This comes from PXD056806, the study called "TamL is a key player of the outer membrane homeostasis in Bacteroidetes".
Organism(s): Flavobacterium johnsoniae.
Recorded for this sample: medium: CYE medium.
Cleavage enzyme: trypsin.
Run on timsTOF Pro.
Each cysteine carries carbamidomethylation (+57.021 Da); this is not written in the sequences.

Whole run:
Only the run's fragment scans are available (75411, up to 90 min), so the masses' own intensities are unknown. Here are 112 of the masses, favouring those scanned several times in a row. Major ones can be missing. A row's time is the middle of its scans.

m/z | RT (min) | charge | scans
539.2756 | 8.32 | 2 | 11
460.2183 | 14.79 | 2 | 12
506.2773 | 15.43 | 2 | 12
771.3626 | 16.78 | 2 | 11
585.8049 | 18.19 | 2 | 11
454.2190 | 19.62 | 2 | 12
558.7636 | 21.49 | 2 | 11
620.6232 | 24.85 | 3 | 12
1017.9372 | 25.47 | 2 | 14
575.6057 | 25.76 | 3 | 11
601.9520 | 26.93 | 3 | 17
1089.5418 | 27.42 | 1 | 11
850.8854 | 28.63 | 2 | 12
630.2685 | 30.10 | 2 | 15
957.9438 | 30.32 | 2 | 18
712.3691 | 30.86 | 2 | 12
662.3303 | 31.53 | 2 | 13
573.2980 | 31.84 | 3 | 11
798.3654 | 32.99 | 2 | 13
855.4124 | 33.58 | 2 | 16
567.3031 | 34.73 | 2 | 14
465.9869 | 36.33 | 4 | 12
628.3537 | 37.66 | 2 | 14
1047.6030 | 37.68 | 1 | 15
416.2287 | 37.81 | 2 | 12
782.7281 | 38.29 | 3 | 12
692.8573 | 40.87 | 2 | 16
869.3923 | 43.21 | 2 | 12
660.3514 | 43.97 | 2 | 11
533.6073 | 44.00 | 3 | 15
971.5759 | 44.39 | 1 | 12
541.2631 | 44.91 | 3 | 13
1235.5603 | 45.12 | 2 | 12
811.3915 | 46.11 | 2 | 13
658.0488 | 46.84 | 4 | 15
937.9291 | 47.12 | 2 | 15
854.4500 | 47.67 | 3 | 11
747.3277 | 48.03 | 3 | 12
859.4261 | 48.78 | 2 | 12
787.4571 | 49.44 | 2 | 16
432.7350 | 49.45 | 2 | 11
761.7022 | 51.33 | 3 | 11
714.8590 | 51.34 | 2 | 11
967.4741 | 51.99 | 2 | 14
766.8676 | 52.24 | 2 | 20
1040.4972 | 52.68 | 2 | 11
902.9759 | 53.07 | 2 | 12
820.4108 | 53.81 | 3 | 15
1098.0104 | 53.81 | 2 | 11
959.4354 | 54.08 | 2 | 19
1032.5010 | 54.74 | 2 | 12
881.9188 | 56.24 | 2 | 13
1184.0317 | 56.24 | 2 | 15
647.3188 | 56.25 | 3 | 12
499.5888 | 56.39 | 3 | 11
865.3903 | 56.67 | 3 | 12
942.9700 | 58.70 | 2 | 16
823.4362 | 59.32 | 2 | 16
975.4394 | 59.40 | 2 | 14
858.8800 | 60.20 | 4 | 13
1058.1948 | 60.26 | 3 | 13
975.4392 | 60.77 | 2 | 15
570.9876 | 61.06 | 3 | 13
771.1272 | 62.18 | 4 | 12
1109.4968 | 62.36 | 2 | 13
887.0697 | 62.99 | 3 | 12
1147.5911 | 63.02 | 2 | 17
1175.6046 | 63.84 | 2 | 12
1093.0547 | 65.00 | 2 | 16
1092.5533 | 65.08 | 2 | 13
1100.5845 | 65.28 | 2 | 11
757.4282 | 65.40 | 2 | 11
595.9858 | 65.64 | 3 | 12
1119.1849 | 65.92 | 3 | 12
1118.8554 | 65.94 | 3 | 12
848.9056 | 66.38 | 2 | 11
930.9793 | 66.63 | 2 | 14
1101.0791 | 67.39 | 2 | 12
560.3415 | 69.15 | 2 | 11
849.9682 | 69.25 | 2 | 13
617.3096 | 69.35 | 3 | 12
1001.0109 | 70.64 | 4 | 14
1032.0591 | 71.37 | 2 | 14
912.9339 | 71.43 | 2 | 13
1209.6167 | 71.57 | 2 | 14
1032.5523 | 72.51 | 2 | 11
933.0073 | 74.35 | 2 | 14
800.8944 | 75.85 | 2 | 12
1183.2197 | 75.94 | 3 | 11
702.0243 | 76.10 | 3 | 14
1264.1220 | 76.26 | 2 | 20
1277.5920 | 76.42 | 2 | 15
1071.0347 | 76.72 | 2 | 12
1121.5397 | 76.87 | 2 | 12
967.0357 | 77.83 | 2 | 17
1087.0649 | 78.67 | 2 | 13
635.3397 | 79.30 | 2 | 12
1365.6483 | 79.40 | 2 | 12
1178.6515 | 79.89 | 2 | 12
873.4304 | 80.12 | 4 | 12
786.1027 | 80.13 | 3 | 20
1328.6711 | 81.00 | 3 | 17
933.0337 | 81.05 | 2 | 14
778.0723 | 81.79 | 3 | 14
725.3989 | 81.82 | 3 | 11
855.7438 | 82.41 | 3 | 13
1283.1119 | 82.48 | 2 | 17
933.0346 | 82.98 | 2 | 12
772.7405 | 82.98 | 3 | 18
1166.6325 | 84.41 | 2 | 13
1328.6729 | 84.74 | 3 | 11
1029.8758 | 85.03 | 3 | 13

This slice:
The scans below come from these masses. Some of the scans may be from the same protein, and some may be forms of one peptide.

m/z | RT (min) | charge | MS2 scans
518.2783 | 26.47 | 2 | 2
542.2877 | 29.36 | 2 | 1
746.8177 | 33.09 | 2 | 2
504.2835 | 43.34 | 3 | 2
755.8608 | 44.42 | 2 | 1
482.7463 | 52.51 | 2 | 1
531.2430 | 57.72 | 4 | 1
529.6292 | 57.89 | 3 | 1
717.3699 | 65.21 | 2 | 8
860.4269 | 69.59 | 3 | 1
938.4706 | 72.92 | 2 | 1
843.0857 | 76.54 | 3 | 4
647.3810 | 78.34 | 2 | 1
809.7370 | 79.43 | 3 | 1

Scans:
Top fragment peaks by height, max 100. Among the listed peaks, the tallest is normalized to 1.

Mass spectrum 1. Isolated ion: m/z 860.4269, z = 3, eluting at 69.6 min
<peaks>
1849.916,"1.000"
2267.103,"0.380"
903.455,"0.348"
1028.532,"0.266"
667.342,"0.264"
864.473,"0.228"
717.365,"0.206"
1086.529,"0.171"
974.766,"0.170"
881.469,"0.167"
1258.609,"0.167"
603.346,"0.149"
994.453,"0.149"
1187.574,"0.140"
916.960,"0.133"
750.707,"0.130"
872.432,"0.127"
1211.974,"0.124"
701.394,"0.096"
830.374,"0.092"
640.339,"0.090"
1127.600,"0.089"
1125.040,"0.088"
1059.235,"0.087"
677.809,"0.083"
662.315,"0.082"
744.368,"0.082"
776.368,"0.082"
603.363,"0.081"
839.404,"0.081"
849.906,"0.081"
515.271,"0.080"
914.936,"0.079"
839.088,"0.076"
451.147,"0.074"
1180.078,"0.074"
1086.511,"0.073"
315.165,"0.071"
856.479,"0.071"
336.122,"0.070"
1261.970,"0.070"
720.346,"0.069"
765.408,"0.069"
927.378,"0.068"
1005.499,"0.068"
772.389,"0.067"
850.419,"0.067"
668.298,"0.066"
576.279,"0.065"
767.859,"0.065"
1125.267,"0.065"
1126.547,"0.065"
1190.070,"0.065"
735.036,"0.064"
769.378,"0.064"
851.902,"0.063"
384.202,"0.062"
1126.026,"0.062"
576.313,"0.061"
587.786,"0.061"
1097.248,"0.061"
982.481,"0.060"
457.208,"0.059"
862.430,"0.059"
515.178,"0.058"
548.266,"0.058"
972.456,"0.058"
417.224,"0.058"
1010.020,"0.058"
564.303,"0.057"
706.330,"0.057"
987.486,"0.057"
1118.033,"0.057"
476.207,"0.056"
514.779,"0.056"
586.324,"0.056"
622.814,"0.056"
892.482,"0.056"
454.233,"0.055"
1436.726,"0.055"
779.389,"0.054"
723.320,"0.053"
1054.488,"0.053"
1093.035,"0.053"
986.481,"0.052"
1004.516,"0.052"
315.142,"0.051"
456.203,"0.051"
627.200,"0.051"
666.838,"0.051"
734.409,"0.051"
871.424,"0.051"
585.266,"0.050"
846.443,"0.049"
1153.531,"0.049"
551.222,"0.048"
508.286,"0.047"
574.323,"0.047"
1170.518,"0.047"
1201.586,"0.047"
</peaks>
Assigned peaks: 603.346: y6, 846.443: y8 +QD, 903.455: y9 +G, 1004.516: y10 +T, 576.279: y11++ +M[+15.9949], 776.368: y15++, 849.906: y16++ +F, 2267.103: y21, 667.342: b6, 881.469: b8 +TL, 1028.532: b9 +F, 1127.600: b10 +V, 586.324: y6-NH3, 986.481: y10-H2O, 987.486: y10-NH3, 668.298: y13-H2O++, 744.368: y15-CH4SO++, 767.859: y15-NH3++, 1125.040: y21-H2O++, 315.165: internal-VNT, 336.122: internal-SM[+15.9949]T, 451.147: internal-DSM[+15.9949]T
Leading candidate: AIQPQETLFVVDSM[+15.9949]TGQDAVNTAK
Confidence: probable

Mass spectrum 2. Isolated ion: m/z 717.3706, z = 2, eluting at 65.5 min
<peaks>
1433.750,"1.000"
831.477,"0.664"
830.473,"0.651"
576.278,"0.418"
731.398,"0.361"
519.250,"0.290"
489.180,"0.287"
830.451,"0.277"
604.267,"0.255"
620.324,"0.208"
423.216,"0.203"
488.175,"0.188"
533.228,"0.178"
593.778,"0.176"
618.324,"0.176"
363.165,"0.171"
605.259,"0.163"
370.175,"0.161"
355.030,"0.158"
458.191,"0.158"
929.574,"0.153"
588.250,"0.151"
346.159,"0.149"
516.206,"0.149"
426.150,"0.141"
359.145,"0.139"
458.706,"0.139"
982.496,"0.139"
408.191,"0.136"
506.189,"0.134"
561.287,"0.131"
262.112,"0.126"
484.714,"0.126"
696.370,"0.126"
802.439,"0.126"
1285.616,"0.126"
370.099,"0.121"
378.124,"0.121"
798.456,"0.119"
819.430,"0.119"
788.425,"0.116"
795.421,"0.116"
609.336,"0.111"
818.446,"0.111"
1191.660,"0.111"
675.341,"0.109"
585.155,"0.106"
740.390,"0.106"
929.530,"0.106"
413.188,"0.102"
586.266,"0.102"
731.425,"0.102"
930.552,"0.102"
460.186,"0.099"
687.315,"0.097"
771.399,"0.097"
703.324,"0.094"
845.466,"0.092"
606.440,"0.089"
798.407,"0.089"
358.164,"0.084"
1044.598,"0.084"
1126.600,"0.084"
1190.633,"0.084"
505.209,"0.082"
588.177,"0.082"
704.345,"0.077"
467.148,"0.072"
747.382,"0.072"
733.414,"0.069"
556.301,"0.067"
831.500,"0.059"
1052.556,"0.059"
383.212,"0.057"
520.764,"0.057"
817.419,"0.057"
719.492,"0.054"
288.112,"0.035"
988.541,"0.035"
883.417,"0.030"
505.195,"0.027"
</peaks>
Assigned peaks: 519.250: y5, 618.324: y6 +V, 731.398: y7 +I, 830.473: y8 +V, 929.530: y9 +V, 1190.633: y11 +FN, 505.209: b5, 604.267: b6 +V, 703.324: b7 +V, 488.175: b5-NH3, 586.266: b6-H2O, 798.407: b8-H2O, 576.278: a6, 675.341: a7, 831.477: y8 M+1
Leading candidate: AN[+0.9840]GFNVVIVDTAGR
Confidence: probable

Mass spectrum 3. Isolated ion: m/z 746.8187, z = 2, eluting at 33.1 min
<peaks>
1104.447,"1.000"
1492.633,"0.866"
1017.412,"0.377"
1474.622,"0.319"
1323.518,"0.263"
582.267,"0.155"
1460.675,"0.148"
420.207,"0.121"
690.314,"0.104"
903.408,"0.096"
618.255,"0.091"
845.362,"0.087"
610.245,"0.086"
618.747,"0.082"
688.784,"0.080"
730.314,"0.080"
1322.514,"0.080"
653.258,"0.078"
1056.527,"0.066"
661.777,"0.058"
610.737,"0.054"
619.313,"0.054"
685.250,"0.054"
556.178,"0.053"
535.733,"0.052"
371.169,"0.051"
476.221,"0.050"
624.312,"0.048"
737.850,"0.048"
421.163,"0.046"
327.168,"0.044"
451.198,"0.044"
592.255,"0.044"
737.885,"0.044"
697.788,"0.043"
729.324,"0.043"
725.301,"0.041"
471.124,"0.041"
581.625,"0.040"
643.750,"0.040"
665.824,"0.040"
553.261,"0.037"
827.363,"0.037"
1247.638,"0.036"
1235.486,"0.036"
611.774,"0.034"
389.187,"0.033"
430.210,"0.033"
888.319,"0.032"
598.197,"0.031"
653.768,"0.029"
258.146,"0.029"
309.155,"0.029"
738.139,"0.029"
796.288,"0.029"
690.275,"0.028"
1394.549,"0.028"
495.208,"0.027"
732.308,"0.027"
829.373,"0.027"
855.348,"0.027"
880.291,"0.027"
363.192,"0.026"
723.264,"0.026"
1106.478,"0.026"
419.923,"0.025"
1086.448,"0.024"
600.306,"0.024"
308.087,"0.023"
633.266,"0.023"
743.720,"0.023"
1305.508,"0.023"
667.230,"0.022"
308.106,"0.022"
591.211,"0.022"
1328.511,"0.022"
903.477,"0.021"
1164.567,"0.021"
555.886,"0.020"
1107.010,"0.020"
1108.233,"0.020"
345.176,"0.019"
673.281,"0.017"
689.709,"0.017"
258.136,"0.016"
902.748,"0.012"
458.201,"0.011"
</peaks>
Assigned peaks: nothing assigned
Leading candidate: no peptide assigned

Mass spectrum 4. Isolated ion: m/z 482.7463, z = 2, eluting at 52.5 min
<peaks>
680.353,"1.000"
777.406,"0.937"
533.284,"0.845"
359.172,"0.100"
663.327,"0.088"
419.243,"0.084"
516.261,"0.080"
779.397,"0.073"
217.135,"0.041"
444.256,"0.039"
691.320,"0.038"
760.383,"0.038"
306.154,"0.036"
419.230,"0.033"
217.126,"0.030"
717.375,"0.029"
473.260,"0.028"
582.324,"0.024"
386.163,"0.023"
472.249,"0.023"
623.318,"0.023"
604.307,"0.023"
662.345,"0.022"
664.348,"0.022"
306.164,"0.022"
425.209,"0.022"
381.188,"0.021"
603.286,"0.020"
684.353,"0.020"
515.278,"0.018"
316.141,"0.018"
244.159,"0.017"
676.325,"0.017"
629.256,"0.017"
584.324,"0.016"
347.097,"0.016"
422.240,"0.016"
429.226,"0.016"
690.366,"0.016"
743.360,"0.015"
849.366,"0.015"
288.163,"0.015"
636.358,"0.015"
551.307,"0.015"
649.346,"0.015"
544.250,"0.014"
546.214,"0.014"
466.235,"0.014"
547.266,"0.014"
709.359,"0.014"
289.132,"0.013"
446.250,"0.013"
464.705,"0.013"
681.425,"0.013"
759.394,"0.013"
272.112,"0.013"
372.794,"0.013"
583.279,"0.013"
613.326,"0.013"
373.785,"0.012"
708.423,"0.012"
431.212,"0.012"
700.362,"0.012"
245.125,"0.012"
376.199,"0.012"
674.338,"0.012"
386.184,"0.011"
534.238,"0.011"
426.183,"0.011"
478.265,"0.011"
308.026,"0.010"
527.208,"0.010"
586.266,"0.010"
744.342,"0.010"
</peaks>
Assigned peaks: nothing assigned
Leading candidate: no peptide assigned

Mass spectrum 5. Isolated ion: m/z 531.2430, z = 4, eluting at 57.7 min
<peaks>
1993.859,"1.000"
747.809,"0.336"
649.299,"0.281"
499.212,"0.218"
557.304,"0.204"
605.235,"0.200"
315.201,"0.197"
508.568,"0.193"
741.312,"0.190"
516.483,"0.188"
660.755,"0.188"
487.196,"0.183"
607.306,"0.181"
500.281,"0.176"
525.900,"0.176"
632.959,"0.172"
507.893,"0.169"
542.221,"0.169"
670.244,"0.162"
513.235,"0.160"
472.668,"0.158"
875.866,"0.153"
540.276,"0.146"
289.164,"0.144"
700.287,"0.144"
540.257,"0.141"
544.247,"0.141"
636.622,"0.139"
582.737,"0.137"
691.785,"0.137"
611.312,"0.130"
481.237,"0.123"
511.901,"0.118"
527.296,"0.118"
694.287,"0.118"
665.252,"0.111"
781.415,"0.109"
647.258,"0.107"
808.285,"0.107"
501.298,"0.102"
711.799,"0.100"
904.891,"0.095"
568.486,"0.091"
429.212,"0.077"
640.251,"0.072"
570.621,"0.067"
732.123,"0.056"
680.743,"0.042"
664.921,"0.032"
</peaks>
Assigned peaks: nothing assigned
Leading candidate: unknown

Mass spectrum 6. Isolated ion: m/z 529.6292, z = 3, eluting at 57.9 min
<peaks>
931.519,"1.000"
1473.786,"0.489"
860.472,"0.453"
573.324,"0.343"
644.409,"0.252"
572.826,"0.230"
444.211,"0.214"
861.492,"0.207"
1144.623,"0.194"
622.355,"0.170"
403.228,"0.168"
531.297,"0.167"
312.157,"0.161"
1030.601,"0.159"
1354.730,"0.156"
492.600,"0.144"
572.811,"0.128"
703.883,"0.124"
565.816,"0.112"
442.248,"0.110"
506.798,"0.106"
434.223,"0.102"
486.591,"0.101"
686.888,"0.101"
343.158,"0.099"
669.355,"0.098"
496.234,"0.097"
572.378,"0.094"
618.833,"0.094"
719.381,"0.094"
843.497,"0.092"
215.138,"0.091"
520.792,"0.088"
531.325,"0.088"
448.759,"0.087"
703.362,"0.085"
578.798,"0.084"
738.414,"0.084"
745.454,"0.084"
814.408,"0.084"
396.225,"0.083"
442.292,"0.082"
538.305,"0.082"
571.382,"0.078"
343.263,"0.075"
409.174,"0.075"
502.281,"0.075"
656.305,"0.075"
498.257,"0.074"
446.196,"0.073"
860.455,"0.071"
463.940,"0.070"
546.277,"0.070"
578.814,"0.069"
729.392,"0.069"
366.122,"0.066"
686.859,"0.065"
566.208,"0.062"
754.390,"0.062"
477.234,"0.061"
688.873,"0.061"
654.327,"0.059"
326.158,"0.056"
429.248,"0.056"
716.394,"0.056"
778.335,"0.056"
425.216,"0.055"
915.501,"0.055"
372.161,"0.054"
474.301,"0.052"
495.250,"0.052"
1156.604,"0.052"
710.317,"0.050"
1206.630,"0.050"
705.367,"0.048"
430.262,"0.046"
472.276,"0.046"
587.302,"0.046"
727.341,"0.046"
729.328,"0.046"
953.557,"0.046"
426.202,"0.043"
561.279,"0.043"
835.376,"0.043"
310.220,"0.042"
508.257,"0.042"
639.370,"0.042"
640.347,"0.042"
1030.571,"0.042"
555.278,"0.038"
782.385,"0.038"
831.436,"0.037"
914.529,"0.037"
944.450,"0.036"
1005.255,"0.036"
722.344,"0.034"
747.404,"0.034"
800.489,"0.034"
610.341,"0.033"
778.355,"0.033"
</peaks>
Assigned peaks: 403.228: y3 +EVR, 531.325: y4 +K, 644.409: y5 +L, 745.454: y6 +T, 860.472: y7 +D, 931.519: y8 +A, 1030.601: y9 +V, 1144.623: y10 +N, 572.826: y10++, 622.355: y11++ +V, 686.888: y12++ +E, 1473.786: y13 +T, 215.138: b2 +IT, 506.798: y9-H2O++, 1354.730: y12-H2O, 343.158: internal-EVN, 444.211: internal-TEVN, 472.276: internal-TLKE
Leading candidate: ITEVNVADTLKEVR
Confidence: secure

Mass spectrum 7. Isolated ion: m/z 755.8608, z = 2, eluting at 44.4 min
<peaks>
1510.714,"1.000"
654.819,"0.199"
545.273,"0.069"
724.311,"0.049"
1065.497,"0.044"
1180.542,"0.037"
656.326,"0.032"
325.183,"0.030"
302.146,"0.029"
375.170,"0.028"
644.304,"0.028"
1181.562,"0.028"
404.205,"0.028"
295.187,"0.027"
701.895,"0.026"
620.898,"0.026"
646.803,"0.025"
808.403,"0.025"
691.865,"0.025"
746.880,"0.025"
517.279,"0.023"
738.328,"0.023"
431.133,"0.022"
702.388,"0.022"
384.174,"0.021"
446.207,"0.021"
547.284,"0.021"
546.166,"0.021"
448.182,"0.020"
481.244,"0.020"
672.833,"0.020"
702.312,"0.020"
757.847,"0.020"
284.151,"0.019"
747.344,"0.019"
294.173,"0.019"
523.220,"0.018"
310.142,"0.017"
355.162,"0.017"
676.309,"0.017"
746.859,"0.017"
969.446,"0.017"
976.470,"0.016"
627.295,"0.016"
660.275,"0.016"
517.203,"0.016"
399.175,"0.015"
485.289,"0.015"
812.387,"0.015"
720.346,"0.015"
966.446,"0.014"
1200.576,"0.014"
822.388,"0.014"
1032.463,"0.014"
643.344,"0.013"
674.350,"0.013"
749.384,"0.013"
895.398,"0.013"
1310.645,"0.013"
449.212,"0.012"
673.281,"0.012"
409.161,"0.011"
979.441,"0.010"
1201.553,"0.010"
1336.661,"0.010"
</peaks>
Assigned peaks: 724.311: y6, 966.446: y8 +EI, 1065.497: y9 +V, 1180.542: y10 +D, 654.819: y11++ +K, 720.346: y12++ +M, 446.207: b4, 545.273: b5 +V, 517.279: a5, 746.859: parent-H2O++, 747.344: parent-NH3++, 1510.714: parent
Leading candidate: AMKDVEIEDDAFK
Confidence: secure

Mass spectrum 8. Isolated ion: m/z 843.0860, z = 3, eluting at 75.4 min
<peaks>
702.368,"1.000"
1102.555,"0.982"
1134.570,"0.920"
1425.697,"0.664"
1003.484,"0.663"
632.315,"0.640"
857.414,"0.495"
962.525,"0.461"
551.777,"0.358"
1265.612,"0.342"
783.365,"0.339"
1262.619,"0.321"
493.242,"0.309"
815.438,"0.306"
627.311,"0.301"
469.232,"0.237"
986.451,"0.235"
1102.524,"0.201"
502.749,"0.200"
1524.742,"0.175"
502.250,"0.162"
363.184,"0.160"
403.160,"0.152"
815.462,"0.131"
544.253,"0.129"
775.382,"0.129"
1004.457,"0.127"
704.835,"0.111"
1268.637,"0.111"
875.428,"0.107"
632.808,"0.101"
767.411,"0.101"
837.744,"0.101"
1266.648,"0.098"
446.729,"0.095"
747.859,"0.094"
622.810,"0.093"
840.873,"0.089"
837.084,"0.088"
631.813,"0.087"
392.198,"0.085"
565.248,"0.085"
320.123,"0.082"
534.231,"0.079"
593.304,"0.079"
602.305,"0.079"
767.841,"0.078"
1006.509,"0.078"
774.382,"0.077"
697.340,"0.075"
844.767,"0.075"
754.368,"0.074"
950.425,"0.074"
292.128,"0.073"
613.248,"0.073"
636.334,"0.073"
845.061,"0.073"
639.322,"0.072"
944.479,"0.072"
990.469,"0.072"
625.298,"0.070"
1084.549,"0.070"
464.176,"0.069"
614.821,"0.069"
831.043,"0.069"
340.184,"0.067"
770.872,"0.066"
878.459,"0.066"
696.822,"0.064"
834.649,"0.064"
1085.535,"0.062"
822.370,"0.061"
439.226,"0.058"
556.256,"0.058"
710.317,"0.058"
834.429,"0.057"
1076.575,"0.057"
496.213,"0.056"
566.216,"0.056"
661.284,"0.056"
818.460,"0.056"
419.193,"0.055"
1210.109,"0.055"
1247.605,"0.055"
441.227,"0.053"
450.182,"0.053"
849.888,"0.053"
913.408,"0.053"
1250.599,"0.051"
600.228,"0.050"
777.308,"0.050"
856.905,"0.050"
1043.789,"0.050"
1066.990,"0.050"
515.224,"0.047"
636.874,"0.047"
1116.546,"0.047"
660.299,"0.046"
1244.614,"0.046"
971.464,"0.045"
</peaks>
Assigned peaks: 363.184: y3 +ESK, 702.368: y6 +PEI, 815.462: y7 +L, 962.525: y8 +F, 627.311: b7, 774.382: b8 +F, 875.428: b9 +T, 1003.484: b10 +Q, 1102.555: b11 +V, 1265.612: b12 +Y, 1116.546: y10-NH3, 1244.614: y11-NH3, 622.810: y11-NH3++, 857.414: b9-H2O, 986.451: b10-NH3, 1084.549: b11-H2O, 1085.535: b11-NH3, 1247.605: b12-H2O, 837.084: parent-NH3+++, 469.232: internal-PEIE, 775.382: b8 M+1
Leading candidate: LPNGSGTFTQVYQNGFLPEIESK selected as M+1
Confidence: probable

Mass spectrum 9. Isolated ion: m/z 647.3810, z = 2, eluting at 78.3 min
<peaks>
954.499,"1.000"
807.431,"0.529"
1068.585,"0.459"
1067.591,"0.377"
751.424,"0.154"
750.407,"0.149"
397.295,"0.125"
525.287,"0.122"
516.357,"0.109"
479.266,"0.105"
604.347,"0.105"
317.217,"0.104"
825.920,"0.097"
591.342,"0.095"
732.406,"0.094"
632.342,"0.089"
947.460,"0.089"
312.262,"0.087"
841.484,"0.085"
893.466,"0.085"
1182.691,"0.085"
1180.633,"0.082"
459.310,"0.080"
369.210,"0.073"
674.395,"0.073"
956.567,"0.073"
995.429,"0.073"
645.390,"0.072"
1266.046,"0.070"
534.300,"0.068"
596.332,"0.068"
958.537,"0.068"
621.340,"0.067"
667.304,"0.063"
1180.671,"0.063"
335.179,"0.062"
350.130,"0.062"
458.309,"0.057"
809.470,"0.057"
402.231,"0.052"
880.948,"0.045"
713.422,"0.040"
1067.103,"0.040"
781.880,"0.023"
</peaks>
Assigned peaks: 458.309: y4, 750.407: y6 +EY, 807.431: y7 +G, 954.499: y8 +F, 1067.591: y9 +L, 534.300: y9++, 1180.671: y10 +L, 893.466: b8, 604.347: y5-NH3, 732.406: y6-H2O, 525.287: y9-H2O++, 312.262: a3, 1068.585: y9 M+1
Leading candidate: ILLFGEYGIIR
Confidence: secure

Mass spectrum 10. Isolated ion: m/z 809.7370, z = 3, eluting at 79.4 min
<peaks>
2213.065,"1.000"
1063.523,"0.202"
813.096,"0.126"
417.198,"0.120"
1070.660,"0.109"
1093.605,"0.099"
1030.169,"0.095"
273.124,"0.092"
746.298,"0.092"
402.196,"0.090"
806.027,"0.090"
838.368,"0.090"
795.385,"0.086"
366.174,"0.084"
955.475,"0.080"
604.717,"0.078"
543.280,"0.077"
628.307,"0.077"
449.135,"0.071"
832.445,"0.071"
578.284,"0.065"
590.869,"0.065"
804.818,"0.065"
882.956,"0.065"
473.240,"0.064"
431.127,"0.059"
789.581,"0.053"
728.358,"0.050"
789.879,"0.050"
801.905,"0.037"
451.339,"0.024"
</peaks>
Assigned peaks: 832.445: y14++, 1063.523: y18++, 2213.065: y19 +S, 417.198: b4, 746.298: b7-H2O, 449.135: internal-SDMD
Leading candidate: TISDMDTTLLTNLFENDIDKK
Confidence: probable

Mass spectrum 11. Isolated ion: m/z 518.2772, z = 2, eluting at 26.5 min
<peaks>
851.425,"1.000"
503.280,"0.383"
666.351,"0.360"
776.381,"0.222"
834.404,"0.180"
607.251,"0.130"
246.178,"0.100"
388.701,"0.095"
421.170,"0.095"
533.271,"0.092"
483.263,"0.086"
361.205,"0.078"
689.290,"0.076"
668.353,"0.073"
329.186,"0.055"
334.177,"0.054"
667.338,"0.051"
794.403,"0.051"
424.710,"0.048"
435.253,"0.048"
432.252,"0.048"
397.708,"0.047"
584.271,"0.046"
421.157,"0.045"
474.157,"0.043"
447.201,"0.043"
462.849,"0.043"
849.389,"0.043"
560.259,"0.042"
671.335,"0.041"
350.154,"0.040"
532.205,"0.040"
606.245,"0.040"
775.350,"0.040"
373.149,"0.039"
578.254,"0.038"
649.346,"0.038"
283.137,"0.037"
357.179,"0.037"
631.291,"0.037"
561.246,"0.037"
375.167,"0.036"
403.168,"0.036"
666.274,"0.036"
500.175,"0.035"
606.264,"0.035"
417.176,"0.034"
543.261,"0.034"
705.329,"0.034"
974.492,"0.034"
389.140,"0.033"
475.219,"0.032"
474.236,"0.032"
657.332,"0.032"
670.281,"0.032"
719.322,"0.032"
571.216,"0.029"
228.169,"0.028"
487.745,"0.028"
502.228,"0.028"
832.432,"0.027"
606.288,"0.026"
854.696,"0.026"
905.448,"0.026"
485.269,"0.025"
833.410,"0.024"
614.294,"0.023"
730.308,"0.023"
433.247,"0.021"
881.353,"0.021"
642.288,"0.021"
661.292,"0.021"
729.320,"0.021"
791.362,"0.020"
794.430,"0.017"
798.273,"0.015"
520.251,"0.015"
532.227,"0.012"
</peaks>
Assigned peaks: 246.178: y2 +VK, 361.205: y3 +D, 432.252: y4 +A, 503.280: y5 +A, 666.351: y6 +Y, 794.403: y7 +Q, 397.708: y7++, 851.425: y8 +G, 533.271: b5, 228.169: y2-H2O, 485.269: y5-H2O, 776.381: y7-H2O, 388.701: y7-H2O++, 833.410: y8-H2O, 834.404: y8-NH3, 474.236: y9-NH3++, 657.332: b7-H2O, 357.179: internal-AADV, 421.170: internal-YAAD
Leading candidate: AIGQYAADVK
Confidence: secure

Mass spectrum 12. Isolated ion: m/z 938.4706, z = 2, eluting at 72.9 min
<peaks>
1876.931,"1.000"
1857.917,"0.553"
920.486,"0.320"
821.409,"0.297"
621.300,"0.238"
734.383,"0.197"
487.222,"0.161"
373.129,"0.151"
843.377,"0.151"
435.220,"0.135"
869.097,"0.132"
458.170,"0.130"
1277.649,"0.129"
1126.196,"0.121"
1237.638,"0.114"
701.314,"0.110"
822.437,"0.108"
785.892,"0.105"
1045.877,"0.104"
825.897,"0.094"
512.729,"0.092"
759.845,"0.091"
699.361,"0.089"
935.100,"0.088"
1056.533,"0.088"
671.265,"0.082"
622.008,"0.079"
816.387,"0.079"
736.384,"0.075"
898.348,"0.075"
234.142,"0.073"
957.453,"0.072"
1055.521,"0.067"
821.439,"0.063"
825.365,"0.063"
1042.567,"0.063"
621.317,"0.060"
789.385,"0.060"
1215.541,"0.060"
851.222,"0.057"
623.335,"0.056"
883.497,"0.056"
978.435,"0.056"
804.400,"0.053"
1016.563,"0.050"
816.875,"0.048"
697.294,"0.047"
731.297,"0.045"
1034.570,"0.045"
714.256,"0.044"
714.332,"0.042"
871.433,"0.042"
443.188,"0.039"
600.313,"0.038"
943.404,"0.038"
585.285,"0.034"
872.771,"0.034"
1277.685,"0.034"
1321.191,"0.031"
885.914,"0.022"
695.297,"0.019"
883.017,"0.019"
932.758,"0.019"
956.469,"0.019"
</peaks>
Assigned peaks: 234.142: y2 +SK, 435.220: y4 +NS, 621.300: y5 +W, 734.383: y6 +I, 821.409: y7 +S, 920.486: y8 +V, 1277.649: y11 +DEI, 714.332: b6, 843.377: b7 +E, 956.469: b8 +I, 1055.521: b9 +V, 804.400: y7-NH3, 816.387: y14-H2O++, 816.875: y14-NH3++, 697.294: b6-NH3, 825.365: b7-H2O, 1237.638: b11-H2O, 1056.533: b9 M+1
Leading candidate: IIENEDEIVSIWNSSK
Confidence: secure

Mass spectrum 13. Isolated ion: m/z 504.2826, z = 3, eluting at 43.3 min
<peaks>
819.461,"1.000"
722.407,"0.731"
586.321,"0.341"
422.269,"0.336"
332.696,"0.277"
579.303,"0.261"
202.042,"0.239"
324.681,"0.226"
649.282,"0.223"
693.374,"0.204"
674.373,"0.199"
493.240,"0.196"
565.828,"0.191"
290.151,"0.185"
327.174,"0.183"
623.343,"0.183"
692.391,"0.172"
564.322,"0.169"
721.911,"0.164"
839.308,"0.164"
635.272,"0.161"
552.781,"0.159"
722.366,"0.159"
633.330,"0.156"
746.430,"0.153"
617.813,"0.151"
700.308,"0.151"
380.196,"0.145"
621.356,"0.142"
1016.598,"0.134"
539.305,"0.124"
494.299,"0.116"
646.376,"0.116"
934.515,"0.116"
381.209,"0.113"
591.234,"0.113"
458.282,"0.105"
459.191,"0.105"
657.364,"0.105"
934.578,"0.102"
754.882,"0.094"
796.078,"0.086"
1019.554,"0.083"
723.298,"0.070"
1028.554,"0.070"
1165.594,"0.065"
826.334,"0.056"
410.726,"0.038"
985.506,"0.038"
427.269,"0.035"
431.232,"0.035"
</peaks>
Assigned peaks: 381.209: y3 +FSK, 494.299: y4 +I, 623.343: y5 +E, 722.407: y6 +V, 819.461: y7 +P, 579.303: b5, 290.151: b5++, 692.391: b6 +I, 565.828: b10++, 674.373: b6-H2O
Leading candidate: AKNHQIPVEIFSK
Confidence: secure

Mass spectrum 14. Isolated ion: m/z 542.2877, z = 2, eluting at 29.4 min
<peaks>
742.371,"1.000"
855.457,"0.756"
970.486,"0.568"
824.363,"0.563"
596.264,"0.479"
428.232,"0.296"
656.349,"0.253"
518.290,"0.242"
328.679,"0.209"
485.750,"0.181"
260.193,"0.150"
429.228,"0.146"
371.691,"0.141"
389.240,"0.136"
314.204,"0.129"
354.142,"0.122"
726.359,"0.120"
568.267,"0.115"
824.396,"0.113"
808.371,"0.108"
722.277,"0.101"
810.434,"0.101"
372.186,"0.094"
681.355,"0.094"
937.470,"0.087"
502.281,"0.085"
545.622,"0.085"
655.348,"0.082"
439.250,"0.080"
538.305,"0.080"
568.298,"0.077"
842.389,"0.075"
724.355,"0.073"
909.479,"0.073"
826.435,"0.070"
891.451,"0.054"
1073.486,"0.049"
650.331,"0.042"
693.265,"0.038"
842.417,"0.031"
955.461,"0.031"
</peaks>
Assigned peaks: 260.193: y2 +LK, 389.240: y3 +E, 518.290: y4 +E, 655.348: y5 +H, 742.371: y6 +S, 371.691: y6++, 855.457: y7 +I, 428.232: y7++, 970.486: y8 +D, 485.750: y8++, 429.228: b4, 824.363: b7 +HEE, 937.470: b8 +L, 724.355: y6-H2O, 314.204: a3, 354.142: internal-SHE
Leading candidate: LDISHEELK
Confidence: secure

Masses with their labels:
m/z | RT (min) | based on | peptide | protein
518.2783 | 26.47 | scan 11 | AIGQYAADVK | panB
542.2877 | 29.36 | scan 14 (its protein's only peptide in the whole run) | LDISHEELK | YetF C-terminal domain-containing protein (A0A1M5PD30) (rests on one peptide)
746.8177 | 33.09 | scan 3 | unknown | -
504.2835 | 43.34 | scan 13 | AKNHQIPVEIFSK | purN
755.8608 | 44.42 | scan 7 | AMKDVEIEDDAFK | ffh
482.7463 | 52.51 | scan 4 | unknown | -
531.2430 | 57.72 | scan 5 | unknown | -
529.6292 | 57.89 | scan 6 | ITEVNVADTLKEVR | ffh
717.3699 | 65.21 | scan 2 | AN[+0.9840]GFNVVIVDTAGR | ffh
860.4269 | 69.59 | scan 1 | AIQPQETLFVVDSM[+15.9949]TGQDAVNTAK | ffh
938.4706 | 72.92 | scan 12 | IIENEDEIVSIWNSSK | menD
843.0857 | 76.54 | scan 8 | LPNGSGTFTQVYQNGFLPEIESK selected as M+1 | TonB-dependent receptor, plug (A5FJU2)
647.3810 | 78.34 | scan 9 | ILLFGEYGIIR | Mevalonate kinase (A0A1M5GTC4)
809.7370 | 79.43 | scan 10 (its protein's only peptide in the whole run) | TISDMDTTLLTNLFENDIDKK | KAP P-loop domain protein (A5FI21) (rests on one peptide)

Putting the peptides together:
- Scans 1, 2, 6 and 7: 4 peptides of Signal recognition particle protein (ffh, A0A1M5KVF0). These scans cover residues 22-35, 180-193, 210-233 and 358-370 of its 450 residues.